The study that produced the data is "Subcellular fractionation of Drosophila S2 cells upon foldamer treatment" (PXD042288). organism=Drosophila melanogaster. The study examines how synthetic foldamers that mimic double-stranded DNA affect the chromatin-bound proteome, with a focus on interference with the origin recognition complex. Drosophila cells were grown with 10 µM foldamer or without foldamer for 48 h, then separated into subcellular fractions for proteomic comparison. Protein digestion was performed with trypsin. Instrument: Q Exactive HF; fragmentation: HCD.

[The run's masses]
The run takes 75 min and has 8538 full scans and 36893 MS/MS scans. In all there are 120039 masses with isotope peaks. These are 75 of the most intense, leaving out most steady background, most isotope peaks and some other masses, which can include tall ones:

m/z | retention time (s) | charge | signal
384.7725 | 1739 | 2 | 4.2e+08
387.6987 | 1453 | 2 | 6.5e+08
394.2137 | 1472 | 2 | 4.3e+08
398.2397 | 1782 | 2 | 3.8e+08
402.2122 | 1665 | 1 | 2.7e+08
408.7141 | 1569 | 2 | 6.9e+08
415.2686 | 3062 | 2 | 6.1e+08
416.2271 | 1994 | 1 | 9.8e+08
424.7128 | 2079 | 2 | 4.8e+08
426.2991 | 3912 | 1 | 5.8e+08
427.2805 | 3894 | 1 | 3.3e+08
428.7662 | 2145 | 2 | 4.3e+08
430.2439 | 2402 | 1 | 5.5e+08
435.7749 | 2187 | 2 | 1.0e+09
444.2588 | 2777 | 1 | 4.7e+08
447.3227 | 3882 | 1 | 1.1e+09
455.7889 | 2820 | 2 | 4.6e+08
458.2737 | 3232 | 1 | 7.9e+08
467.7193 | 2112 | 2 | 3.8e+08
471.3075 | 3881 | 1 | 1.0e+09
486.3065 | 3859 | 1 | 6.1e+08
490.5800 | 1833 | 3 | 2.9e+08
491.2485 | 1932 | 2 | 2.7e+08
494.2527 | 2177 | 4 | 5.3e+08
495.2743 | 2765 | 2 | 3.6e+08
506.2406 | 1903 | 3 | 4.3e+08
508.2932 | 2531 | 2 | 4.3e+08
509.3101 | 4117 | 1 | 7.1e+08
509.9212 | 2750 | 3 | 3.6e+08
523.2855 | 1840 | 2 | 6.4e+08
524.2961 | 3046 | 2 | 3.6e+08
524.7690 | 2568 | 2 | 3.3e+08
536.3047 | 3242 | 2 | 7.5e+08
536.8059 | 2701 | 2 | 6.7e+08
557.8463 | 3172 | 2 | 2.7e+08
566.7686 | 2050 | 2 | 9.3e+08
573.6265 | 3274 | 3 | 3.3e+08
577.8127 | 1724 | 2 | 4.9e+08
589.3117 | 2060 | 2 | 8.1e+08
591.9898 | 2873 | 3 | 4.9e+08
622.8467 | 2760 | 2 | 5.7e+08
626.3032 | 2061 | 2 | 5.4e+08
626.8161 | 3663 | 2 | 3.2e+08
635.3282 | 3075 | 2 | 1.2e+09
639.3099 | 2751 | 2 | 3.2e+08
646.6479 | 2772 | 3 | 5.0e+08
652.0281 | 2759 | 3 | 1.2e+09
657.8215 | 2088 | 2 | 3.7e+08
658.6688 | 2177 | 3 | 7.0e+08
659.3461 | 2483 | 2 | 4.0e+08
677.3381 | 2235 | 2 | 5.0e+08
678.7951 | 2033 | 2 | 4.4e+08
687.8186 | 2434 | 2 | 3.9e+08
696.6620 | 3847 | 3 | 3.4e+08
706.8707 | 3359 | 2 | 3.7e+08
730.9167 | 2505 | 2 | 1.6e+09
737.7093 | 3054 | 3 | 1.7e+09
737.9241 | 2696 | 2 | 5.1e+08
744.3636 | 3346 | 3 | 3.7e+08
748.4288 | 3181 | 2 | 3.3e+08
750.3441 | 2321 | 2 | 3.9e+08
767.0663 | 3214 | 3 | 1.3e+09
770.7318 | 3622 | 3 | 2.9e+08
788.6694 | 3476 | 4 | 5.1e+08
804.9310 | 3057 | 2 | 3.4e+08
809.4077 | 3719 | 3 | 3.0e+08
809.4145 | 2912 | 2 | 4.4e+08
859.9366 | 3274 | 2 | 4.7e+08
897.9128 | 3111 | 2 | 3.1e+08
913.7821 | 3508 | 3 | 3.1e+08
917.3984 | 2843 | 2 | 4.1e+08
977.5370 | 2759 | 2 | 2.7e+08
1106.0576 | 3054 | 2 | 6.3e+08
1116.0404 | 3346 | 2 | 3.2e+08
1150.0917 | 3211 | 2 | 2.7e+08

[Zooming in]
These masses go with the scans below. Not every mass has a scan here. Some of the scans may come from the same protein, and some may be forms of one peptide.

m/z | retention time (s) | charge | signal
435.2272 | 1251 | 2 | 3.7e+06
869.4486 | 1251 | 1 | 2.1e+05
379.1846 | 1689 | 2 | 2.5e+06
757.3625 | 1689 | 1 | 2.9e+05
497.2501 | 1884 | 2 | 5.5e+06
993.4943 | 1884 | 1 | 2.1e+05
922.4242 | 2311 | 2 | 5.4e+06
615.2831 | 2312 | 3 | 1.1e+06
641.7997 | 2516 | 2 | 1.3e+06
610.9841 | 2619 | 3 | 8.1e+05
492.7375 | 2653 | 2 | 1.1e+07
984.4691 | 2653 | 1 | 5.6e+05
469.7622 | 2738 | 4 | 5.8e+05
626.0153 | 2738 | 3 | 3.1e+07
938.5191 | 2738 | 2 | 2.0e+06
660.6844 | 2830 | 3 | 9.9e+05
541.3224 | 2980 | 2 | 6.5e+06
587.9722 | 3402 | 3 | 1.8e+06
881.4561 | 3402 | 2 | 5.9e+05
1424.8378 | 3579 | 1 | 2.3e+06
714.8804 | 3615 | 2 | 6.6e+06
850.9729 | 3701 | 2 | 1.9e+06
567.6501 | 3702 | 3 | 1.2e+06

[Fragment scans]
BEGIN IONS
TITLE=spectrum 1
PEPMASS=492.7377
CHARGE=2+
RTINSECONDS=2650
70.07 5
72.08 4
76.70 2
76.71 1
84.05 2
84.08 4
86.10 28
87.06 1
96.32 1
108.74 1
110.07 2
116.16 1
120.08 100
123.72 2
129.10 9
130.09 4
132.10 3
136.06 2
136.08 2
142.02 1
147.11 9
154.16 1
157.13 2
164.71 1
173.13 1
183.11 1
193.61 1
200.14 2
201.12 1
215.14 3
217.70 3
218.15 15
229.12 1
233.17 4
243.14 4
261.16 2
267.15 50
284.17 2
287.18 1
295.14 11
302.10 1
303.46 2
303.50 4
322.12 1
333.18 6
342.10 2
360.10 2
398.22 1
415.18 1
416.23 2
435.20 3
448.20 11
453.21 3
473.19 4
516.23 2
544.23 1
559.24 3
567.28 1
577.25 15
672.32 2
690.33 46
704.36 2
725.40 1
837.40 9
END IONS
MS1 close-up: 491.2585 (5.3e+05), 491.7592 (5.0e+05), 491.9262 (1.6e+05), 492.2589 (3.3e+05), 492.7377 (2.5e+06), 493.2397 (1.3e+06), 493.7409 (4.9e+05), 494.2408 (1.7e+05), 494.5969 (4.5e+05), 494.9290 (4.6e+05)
Candidate sequences: {"FFLEDDAK": "99%"}
Source protein: Tryptophan--tRNA ligase, cytoplasmic (TrpRS, Q9U4Y1)
Peak annotations:
* 147.11 = y_1
* 218.15 = y_2
* 333.18 = y_3
* 448.20 = y_4
* 577.25 = y_5
* 690.33 = y_6
* 837.40 = y_7
* 295.14 = b_2
* 129.10 = y_1-H2O
* 130.09 = y_1-NH3
* 200.14 = y_2-H2O
* 201.12 = y_2-NH3
* 559.24 = y_5-H2O
* 672.32 = y_6-H2O
* 267.15 = a_2
* 215.14 = internal-LE-CO
* 233.17 = internal-FL-CO
* 243.14 = internal-LE
* 261.16 = internal-FL
* 302.10 = internal-DDA
* 342.10 = internal-EDD-H2O
* 360.10 = internal-EDD
* 473.19 = internal-LEDD
* 84.05 = imm. E-H2O
* 84.08 = imm. K-NH3
* 86.10 = imm. L/I
* 120.08 = imm. F

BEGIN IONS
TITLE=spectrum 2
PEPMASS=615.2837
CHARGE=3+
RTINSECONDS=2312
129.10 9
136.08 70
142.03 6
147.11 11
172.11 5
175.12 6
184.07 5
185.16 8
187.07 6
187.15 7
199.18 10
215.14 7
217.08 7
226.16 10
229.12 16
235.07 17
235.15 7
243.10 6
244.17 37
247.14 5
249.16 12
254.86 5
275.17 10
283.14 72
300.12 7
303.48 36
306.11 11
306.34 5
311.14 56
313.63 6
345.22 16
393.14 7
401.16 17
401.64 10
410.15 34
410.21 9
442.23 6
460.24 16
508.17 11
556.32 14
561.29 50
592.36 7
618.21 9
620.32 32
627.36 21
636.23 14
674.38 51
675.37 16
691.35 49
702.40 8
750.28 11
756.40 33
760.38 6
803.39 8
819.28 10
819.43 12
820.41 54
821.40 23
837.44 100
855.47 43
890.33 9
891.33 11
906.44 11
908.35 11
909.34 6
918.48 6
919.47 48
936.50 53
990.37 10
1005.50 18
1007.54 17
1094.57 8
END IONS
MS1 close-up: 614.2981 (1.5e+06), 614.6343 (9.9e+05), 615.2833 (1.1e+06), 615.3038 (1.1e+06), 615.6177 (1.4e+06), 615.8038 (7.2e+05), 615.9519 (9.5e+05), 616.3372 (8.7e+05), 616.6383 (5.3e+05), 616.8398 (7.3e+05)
Candidate sequences: {"M(ox)SASDQNSAVYLTDTPK": "99%"}
Source protein: Tryptophan--tRNA ligase, cytoplasmic (TrpRS, Q9U4Y1)
Peak annotations:
* 147.11 = y_1
* 244.17 = y_2
* 345.22 = y_3
* 460.24 = y_4
* 561.29 = y_5
* 674.38 = y_6
* 837.44 = y_7
* 936.50 = y_8
* 1007.54 = y_9
* 1094.57 = y_10
* 235.07 = b_2
* 306.11 = b_3
* 393.14 = b_4
* 508.17 = b_5
* 636.23 = b_6
* 750.28 = b_7
* 908.35 = b_9
* 129.10 = y_1-H2O
* 226.16 = y_2-H2O
* 442.23 = y_4-H2O
* 819.43 = y_7-H2O
* 820.41 = y_7-NH3
* 918.48 = y_8-H2O
* 919.47 = y_8-NH3
* 618.21 = b_6-H2O
* 890.33 = b_9-H2O
* 891.33 = b_9-NH3
* 990.37 = b_10-NH3
* 187.15 = internal-LT-CO
* 215.14 = internal-LT
* 217.08 = internal-TD
* 136.08 = imm. Y

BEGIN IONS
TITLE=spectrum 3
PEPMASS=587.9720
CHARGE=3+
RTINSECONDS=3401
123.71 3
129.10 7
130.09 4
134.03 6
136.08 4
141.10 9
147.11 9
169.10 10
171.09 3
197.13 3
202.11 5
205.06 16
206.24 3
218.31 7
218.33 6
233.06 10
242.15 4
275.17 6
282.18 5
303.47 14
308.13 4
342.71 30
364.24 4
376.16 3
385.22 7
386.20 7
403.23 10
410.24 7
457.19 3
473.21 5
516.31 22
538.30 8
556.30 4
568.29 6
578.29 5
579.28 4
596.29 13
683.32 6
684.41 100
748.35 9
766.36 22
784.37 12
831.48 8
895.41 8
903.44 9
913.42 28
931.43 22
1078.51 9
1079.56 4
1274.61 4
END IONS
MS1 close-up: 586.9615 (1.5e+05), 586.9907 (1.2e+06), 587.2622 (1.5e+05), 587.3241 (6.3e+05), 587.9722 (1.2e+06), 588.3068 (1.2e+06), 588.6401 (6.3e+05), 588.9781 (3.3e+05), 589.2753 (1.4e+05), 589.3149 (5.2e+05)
Candidate sequences: {"C[+58.0055]ALIHSTFFPALQGAK": "90%"}
Source protein: Tryptophan--tRNA ligase, cytoplasmic (TrpRS, Q9U4Y1)
Peak annotations:
* 147.11 = y_1
* 275.17 = y_3
* 403.23 = y_4
* 516.31 = y_5
* 684.41 = y_7
* 342.71 = y_7^2+
* 831.48 = y_8
* 233.06 = b_2
* 596.29 = b_5
* 683.32 = b_6
* 784.37 = b_7
* 931.43 = b_8
* 1078.51 = b_9
* 129.10 = y_1-H2O
* 130.09 = y_1-NH3
* 385.22 = y_4-H2O
* 386.20 = y_4-NH3
* 766.36 = b_7-H2O
* 913.42 = b_8-H2O
* 579.28 = b_10-H2O^2+
* 134.03 = a_1
* 205.06 = a_2
* 568.29 = a_5
* 903.44 = a_8
* 141.10 = internal-PA-CO
* 169.10 = internal-PA
* 242.15 = internal-LQ
* 282.18 = internal-PAL
* 364.24 = internal-LIH
* 410.24 = internal-PALQ
* 473.21 = internal-HSTF
* 538.30 = internal-PALQGA

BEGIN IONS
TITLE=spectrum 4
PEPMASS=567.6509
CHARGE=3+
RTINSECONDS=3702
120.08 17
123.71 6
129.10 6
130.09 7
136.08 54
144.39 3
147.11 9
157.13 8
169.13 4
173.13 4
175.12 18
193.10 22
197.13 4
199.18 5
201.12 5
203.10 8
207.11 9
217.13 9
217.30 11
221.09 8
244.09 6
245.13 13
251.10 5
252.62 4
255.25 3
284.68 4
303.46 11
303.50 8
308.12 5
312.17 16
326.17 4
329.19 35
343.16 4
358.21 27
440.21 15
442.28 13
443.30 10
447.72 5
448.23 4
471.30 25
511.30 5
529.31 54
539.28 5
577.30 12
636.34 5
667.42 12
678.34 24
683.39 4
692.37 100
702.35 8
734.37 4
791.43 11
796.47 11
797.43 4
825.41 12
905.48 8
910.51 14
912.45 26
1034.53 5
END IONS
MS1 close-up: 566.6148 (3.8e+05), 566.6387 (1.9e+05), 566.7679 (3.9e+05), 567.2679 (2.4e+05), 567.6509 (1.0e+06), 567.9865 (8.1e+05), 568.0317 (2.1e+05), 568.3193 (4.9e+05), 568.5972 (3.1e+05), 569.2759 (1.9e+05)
Candidate sequences: {"PFLLPVENVYSIPGR": "99%"}
Source protein: Elongation factor Tu (EfTuM, Q86NS6)
Peak annotations:
* 175.12 = y_1
* 329.19 = y_3
* 442.28 = y_4
* 529.31 = y_5
* 692.37 = y_6
* 791.43 = y_7
* 905.48 = y_8
* 1034.53 = y_9
* 245.13 = b_2
* 358.21 = b_3
* 471.30 = b_4
* 667.42 = b_6
* 796.47 = b_7
* 910.51 = b_8
* 312.17 = y_3-NH3
* 511.30 = y_5-H2O
* 217.13 = a_2
* 169.13 = internal-PV-CO
* 173.13 = internal-SI-CO
* 197.13 = internal-PV
* 201.12 = internal-SI
* 244.09 = internal-EN
* 251.10 = internal-YS
* 343.16 = internal-VEN
* 440.21 = internal-PVEN
* 539.28 = internal-PVENV
* 702.35 = internal-PVENVY
* 120.08 = imm. F
* 136.08 = imm. Y

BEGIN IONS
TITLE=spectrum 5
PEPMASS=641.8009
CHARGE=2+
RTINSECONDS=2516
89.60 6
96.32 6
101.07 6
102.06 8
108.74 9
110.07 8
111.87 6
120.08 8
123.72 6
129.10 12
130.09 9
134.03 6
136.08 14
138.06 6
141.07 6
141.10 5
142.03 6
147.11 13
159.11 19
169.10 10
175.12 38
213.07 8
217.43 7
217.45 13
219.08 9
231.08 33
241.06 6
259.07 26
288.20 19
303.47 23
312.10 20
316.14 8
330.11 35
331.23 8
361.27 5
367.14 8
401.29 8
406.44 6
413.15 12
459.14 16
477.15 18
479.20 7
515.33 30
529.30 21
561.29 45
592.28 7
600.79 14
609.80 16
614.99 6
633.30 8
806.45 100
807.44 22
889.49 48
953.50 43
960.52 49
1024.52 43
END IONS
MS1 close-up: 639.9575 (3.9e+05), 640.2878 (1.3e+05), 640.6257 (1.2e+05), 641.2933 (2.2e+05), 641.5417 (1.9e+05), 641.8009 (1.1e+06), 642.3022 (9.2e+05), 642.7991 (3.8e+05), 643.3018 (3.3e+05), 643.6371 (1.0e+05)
Candidate sequences: {"C[+58.0055]PAM[+15.9949]YQNIIR": "90%"}
Source protein: Tryptophan--tRNA ligase, cytoplasmic (TrpRS, Q9U4Y1)
Peak annotations:
* 175.12 = y_1
* 288.20 = y_2
* 401.29 = y_3
* 515.33 = y_4
* 806.45 = y_6
* 1024.52 = y_8
* 561.29 = y_9^2+
* 259.07 = b_2
* 330.11 = b_3
* 477.15 = b_4
* 889.49 = y_7-CH4SO
* 960.52 = y_8-CH4SO
* 529.30 = y_9-CH4SO^2+
* 241.06 = b_2-H2O
* 312.10 = b_3-H2O
* 413.15 = b_4-CH4SO
* 459.14 = b_4-H2O
* 134.03 = a_1
* 231.08 = a_2
* 609.80 = prec-CH4SO^2+
* 141.10 = internal-PA-CO
* 169.10 = internal-PA
* 219.08 = internal-AM[+15.9949]
* 479.20 = internal-PAM[+15.9949]Y
* 101.07 = imm. Q
* 136.08 = imm. Y

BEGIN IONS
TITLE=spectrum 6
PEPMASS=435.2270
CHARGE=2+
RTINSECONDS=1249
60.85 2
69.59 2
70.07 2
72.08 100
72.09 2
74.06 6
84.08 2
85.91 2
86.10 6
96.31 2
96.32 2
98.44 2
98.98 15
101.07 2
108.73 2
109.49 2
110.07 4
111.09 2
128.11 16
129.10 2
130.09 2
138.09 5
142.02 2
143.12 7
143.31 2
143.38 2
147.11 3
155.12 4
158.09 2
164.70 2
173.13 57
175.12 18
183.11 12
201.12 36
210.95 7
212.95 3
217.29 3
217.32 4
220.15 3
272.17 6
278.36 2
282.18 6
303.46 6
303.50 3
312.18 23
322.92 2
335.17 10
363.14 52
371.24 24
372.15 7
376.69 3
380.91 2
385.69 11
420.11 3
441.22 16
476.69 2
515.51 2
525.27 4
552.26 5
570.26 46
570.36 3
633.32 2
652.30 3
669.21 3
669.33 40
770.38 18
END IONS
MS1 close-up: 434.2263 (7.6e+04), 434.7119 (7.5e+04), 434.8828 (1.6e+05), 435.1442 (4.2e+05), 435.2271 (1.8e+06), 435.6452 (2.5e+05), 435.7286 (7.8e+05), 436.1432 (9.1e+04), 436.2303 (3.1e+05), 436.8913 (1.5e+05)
Candidate sequences: {"VTVEEHR": "99%"}
Source protein: Tryptophan--tRNA ligase, cytoplasmic (TrpRS, Q9U4Y1)
Peak annotations:
* 175.12 = y_1
* 312.18 = y_2
* 441.22 = y_3
* 570.26 = y_4
* 669.33 = y_5
* 335.17 = y_5^2+
* 770.38 = y_6
* 385.69 = y_6^2+
* 201.12 = b_2
* 158.09 = y_1-NH3
* 552.26 = y_4-H2O
* 652.30 = y_5-NH3
* 376.69 = y_6-H2O^2+
* 183.11 = b_2-H2O
* 282.18 = b_3-H2O
* 173.13 = a_2
* 72.08 = imm. V
* 74.06 = imm. T
* 110.07 = imm. H

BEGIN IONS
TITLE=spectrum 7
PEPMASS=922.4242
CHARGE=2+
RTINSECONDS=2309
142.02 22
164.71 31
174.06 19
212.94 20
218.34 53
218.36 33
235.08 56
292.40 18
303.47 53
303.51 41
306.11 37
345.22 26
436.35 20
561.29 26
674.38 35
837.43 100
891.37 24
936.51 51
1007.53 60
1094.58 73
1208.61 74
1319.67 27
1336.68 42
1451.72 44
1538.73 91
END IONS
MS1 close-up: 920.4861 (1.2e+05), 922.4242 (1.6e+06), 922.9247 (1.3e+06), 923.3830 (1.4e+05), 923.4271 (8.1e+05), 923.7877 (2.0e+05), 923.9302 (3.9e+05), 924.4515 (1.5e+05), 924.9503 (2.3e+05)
Same neutral mass as scan 2, at another charge and at about the same time. Recurring here: scan 2's b_3, y_3, y_5, y_6, y_7, y_8, y_9 and y_10.
Candidate sequences: {"M(ox)SASDQNSAVYLTDTPK": "99%"}
Source protein: Tryptophan--tRNA ligase, cytoplasmic (TrpRS, Q9U4Y1)
Peak annotations:
* 345.22 = y_3
* 561.29 = y_5
* 674.38 = y_6
* 837.43 = y_7
* 936.51 = y_8
* 1007.53 = y_9
* 1094.58 = y_10
* 1208.61 = y_11
* 1336.68 = y_12
* 1451.72 = y_13
* 1538.73 = y_14
* 235.08 = b_2
* 306.11 = b_3
* 1319.67 = y_12-NH3

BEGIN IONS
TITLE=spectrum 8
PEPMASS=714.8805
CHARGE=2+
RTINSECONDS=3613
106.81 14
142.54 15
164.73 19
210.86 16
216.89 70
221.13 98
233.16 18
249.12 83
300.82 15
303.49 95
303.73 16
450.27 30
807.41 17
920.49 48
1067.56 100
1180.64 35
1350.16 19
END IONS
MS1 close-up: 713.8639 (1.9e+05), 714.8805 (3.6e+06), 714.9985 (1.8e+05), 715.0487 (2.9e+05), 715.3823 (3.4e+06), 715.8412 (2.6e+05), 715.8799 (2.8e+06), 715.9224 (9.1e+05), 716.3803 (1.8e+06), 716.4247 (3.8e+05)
Candidate sequences: {"TFIFNNLEFVGK": "90%"}
Source protein: Tryptophan--tRNA ligase, cytoplasmic (TrpRS, Q9U4Y1)
Peak annotations:
* 450.27 = y_4
* 920.49 = y_8
* 1067.56 = y_9
* 1180.64 = y_10
* 249.12 = b_2
* 221.13 = a_2

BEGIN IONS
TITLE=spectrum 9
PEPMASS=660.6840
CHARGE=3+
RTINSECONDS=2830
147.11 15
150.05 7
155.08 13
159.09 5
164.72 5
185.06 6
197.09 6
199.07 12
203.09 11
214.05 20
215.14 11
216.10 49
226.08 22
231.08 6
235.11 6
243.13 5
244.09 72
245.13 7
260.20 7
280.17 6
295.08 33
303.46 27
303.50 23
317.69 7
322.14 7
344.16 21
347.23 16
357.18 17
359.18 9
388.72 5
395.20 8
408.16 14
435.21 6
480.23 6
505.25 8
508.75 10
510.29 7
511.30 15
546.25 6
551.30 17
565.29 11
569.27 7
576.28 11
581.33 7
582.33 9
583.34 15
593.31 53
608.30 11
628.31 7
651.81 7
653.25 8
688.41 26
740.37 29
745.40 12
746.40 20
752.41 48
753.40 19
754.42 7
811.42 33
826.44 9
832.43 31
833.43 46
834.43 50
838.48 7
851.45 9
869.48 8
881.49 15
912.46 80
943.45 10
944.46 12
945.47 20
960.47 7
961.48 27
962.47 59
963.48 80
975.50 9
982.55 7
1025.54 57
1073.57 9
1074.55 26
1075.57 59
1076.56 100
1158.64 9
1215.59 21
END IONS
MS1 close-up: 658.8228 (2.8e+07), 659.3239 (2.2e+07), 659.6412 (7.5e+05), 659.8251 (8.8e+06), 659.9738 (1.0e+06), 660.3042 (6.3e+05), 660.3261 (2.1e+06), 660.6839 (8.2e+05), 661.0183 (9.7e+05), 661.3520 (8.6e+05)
Candidate sequences: {"GPSSGSLHVGHLVPFIM(ox)TK": "70%"}
Source protein: Tryptophan--tRNA ligase, cytoplasmic (TrpRS, Q9U4Y1), if the peptide is right
Peak annotations:
* 147.11 = y_1
* 395.20 = y_3
* 752.41 = y_6
* 851.45 = y_7
* 1158.64 = y_10
* 754.42 = y_13^2+
* 826.44 = y_15^2+
* 155.08 = b_2
* 508.75 = b_11^2+
* 565.29 = b_12^2+
* 688.41 = y_6-CH4SO
* 834.43 = y_7-NH3

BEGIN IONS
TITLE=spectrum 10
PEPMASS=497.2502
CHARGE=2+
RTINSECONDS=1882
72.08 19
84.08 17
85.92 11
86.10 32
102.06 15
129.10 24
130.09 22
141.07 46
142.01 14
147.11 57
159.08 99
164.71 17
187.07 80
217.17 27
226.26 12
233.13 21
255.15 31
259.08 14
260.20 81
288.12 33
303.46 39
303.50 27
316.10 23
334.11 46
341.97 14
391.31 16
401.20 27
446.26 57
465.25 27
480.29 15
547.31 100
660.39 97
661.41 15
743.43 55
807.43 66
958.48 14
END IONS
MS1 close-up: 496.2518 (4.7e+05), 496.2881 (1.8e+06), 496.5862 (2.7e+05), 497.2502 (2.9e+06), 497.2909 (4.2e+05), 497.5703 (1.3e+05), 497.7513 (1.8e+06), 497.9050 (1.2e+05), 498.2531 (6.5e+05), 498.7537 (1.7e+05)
Candidate sequences: {"GEM(ox)LTGEIK": "99%"}
Source protein: Tryptophan--tRNA ligase, cytoplasmic (TrpRS, Q9U4Y1)
Peak annotations:
* 147.11 = y_1
* 260.20 = y_2
* 446.26 = y_4
* 547.31 = y_5
* 660.39 = y_6
* 807.43 = y_7
* 187.07 = b_2
* 334.11 = b_3
* 129.10 = y_1-H2O
* 130.09 = y_1-NH3
* 743.43 = y_7-CH4SO
* 316.10 = b_3-H2O
* 159.08 = a_2
* 465.25 = prec-CH4SO^2+
* 288.12 = internal-TGE
* 401.20 = internal-LTGE
* 84.08 = imm. K-NH3
* 86.10 = imm. L/I
* 102.06 = imm. E

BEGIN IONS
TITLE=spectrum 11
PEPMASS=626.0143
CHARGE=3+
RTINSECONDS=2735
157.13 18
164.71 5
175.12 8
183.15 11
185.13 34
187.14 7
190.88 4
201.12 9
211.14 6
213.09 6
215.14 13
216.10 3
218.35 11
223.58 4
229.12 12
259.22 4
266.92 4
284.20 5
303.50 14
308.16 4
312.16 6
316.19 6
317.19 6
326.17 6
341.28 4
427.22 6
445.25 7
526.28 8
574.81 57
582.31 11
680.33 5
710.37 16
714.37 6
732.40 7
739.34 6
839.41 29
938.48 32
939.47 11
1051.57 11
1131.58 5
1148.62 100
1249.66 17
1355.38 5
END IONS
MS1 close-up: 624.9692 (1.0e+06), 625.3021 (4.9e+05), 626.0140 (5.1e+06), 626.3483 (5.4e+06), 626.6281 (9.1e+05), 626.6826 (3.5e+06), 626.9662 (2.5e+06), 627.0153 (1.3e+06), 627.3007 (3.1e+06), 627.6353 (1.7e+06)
Candidate sequences: {"LAVETLTPIVEQHQAAR": "99%"}
Source protein: Tryptophan--tRNA ligase, cytoplasmic (TrpRS, Q9U4Y1)
Peak annotations:
* 175.12 = y_1
* 317.19 = y_3
* 445.25 = y_4
* 582.31 = y_5
* 710.37 = y_6
* 839.41 = y_7
* 938.48 = y_8
* 1051.57 = y_9
* 526.28 = y_9^2+
* 1148.62 = y_10
* 574.81 = y_10^2+
* 1249.66 = y_11
* 732.40 = y_13^2+
* 185.13 = b_2
* 284.20 = b_3
* 1131.58 = y_10-NH3
* 157.13 = a_2
* 183.15 = internal-PI-CO
* 187.14 = internal-TL-CO
* 201.12 = internal-VE-CO
* 211.14 = internal-PI
* 215.14 = internal-TL
* 229.12 = internal-VE
* 316.19 = internal-TLT

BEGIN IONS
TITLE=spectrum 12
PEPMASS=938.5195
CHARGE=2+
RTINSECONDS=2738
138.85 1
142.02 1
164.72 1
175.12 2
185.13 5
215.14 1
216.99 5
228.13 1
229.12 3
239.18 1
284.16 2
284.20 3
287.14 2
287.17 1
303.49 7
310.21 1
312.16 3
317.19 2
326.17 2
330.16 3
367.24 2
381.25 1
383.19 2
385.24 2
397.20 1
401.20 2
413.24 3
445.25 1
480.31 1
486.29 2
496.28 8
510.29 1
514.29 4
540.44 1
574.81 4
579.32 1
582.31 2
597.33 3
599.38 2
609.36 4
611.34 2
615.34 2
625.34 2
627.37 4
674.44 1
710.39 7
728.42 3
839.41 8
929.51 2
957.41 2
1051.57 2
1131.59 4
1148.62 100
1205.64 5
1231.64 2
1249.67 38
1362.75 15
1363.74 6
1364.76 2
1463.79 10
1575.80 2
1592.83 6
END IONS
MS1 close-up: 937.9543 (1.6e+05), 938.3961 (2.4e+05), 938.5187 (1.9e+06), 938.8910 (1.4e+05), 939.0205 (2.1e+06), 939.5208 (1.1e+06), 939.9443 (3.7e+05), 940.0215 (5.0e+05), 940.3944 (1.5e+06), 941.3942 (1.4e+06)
Same neutral mass as scan 11, in a different charge state and at about the same time. Recurring here: scan 11's y_3, y_4, y_5, y_7, y_9, y_10, y_10^2+ and y_11.
Candidate sequences: {"LAVETLTPIVEQHQAAR": "99%"}
Source protein: Tryptophan--tRNA ligase, cytoplasmic (TrpRS, Q9U4Y1)
Peak annotations:
* 175.12 = y_1
* 317.19 = y_3
* 445.25 = y_4
* 582.31 = y_5
* 839.41 = y_7
* 1051.57 = y_9
* 1148.62 = y_10
* 574.81 = y_10^2+
* 1249.67 = y_11
* 625.34 = y_11^2+
* 1362.75 = y_12
* 1463.79 = y_13
* 1592.83 = y_14
* 185.13 = b_2
* 284.20 = b_3
* 413.24 = b_4
* 514.29 = b_5
* 627.37 = b_6
* 728.42 = b_7
* 1131.59 = y_10-NH3
* 496.28 = b_5-H2O
* 609.36 = b_6-H2O
* 385.24 = a_4
* 486.29 = a_5
* 929.51 = prec-H2O^2+
* 215.14 = internal-TL
* 229.12 = internal-VE
* 310.21 = internal-PIV
* 312.16 = internal-VET-H2O
* 330.16 = internal-VET
* 401.20 = internal-AVET

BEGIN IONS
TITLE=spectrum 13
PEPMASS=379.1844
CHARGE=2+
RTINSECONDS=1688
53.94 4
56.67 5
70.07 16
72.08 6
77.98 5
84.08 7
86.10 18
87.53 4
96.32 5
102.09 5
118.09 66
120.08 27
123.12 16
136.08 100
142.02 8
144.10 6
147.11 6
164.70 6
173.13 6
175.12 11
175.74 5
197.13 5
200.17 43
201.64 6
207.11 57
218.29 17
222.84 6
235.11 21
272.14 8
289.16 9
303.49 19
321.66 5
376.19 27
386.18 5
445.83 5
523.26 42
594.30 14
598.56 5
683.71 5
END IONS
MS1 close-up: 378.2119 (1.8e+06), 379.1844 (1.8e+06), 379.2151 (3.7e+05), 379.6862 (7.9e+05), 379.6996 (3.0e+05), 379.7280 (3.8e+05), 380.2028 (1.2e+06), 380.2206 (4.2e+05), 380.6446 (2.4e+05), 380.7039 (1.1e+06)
Candidate sequences: {"YAFSGGR": "99%"}
Source protein: Tryptophan--tRNA ligase, cytoplasmic (TrpRS, Q9U4Y1)
Peak annotations:
* 175.12 = y_1
* 289.16 = y_3
* 376.19 = y_4
* 523.26 = y_5
* 594.30 = y_6
* 235.11 = b_2
* 272.14 = y_3-NH3
* 207.11 = a_2
* 120.08 = imm. F
* 136.08 = imm. Y

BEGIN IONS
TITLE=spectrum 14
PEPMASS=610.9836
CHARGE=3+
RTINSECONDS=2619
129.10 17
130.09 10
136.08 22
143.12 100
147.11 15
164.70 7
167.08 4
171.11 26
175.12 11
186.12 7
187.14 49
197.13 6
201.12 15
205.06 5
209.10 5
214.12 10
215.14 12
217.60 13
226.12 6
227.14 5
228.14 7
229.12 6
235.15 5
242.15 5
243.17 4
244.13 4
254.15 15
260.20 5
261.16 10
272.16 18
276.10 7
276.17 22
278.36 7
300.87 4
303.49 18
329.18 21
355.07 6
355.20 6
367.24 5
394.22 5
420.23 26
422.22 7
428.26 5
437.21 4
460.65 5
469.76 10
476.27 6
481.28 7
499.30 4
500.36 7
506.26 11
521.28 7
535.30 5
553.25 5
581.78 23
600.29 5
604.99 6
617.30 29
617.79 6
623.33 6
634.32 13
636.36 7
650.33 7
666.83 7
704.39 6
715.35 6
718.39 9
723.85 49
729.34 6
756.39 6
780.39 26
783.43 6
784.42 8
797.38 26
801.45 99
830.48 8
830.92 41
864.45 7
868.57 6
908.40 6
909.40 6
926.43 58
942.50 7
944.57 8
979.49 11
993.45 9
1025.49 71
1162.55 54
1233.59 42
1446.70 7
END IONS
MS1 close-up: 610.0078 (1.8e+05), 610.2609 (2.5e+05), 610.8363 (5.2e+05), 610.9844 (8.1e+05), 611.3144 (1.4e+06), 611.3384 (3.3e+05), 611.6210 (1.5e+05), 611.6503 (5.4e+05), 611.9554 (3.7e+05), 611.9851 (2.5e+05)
Candidate sequences: {"GITINVAHVEYQTETR": "99%"}
Source protein: Elongation factor Tu (EfTuM, Q86NS6)
Peak annotations:
* 175.12 = y_1
* 276.17 = y_2
* 506.26 = y_4
* 634.32 = y_5
* 797.38 = y_6
* 926.43 = y_7
* 1025.49 = y_8
* 1162.55 = y_9
* 581.78 = y_9^2+
* 1233.59 = y_10
* 617.30 = y_10^2+
* 666.83 = y_11^2+
* 1446.70 = y_12
* 723.85 = y_12^2+
* 780.39 = y_13^2+
* 830.92 = y_14^2+
* 171.11 = b_2
* 272.16 = b_3
* 909.40 = y_7-NH3
* 715.35 = y_12-NH3^2+
* 254.15 = b_3-H2O
* 367.24 = b_4-H2O
* 143.12 = a_2
* 604.99 = prec-H2O^3+
* 186.12 = internal-NV-CO
* 187.14 = internal-IT-CO
* 197.13 = internal-IT-H2O
* 201.12 = internal-VE-CO
* 209.10 = internal-AH
* 214.12 = internal-NV
* 215.14 = internal-IT
* 228.14 = internal-IN
* 229.12 = internal-VE
* 329.18 = internal-TIN
* 422.22 = internal-NVAH
* 136.08 = imm. Y

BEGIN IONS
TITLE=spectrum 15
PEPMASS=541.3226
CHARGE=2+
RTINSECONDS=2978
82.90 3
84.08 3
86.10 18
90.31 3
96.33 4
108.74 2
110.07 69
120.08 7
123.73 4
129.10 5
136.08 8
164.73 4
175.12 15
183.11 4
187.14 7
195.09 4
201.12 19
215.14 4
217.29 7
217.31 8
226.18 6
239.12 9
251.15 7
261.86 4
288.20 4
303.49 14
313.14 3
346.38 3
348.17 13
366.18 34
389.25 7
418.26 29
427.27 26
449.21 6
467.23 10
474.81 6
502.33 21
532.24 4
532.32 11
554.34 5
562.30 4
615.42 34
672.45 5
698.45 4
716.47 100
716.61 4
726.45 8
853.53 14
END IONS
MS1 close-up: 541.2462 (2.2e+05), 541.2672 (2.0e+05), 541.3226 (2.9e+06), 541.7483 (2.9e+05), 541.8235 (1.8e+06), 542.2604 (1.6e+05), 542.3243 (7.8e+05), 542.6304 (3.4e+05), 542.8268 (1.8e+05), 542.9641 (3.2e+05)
Candidate sequences: {"DLHTILTLR": "99%"}
Source protein: Tryptophan--tRNA ligase, cytoplasmic (TrpRS, Q9U4Y1)
Peak annotations:
* 175.12 = y_1
* 288.20 = y_2
* 389.25 = y_3
* 502.33 = y_4
* 615.42 = y_5
* 716.47 = y_6
* 853.53 = y_7
* 427.27 = y_7^2+
* 366.18 = b_3
* 467.23 = b_4
* 698.45 = y_6-H2O
* 418.26 = y_7-H2O^2+
* 474.81 = y_8-H2O^2+
* 348.17 = b_3-H2O
* 449.21 = b_4-H2O
* 562.30 = b_5-H2O
* 201.12 = a_2
* 532.32 = prec-H2O^2+
* 187.14 = internal-TI-CO
* 215.14 = internal-TI
* 239.12 = internal-HT
* 251.15 = internal-LH
* 86.10 = imm. L/I
* 110.07 = imm. H

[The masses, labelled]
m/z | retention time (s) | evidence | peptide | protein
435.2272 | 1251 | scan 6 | VTVEEHR | TrpRS
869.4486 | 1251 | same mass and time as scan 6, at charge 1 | VTVEEHR | TrpRS
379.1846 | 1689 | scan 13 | YAFSGGR | TrpRS
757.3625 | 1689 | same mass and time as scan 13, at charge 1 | YAFSGGR | TrpRS
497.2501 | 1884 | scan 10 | GEM(ox)LTGEIK | TrpRS
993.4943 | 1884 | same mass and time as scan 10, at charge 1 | GEM(ox)LTGEIK | TrpRS
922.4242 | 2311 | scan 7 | M(ox)SASDQNSAVYLTDTPK | TrpRS
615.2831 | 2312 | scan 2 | M(ox)SASDQNSAVYLTDTPK | TrpRS
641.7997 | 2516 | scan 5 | C[+58.0055]PAM[+15.9949]YQNIIR | TrpRS
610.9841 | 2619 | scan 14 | GITINVAHVEYQTETR | EfTuM
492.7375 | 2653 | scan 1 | FFLEDDAK | TrpRS
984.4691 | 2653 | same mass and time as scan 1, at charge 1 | FFLEDDAK | TrpRS
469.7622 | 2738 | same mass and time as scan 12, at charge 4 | LAVETLTPIVEQHQAAR | TrpRS
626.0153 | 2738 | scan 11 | LAVETLTPIVEQHQAAR | TrpRS
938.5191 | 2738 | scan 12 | LAVETLTPIVEQHQAAR | TrpRS
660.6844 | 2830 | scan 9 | GPSSGSLHVGHLVPFIM(ox)TK (uncertain) | TrpRS, if the peptide is right
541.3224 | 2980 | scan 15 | DLHTILTLR | TrpRS
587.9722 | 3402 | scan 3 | C[+58.0055]ALIHSTFFPALQGAK | TrpRS
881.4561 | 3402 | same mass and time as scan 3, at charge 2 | C[+58.0055]ALIHSTFFPALQGAK | TrpRS
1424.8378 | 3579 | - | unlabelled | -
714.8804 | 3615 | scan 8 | TFIFNNLEFVGK | TrpRS
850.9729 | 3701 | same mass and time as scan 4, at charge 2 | PFLLPVENVYSIPGR | EfTuM
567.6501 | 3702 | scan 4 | PFLLPVENVYSIPGR | EfTuM

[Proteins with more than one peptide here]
- Scans 1, 2, 3, 5, 6, 7, 8, 10, 11, 12, 13 and 15: 10 peptides of Tryptophan--tRNA ligase, cytoplasmic (TrpRS, Q9U4Y1). These scans cover residues 103-111, 193-214, 292-307, 310-326, 335-348, 365-372, 383-391 and 393-409 of its 430 residues. Scan 9 may belong here too.
- Scans 4 and 14: 2 peptides of Elongation factor Tu (EfTuM, Q86NS6). These scans cover residues 130-145 and 281-295 of its 489 residues.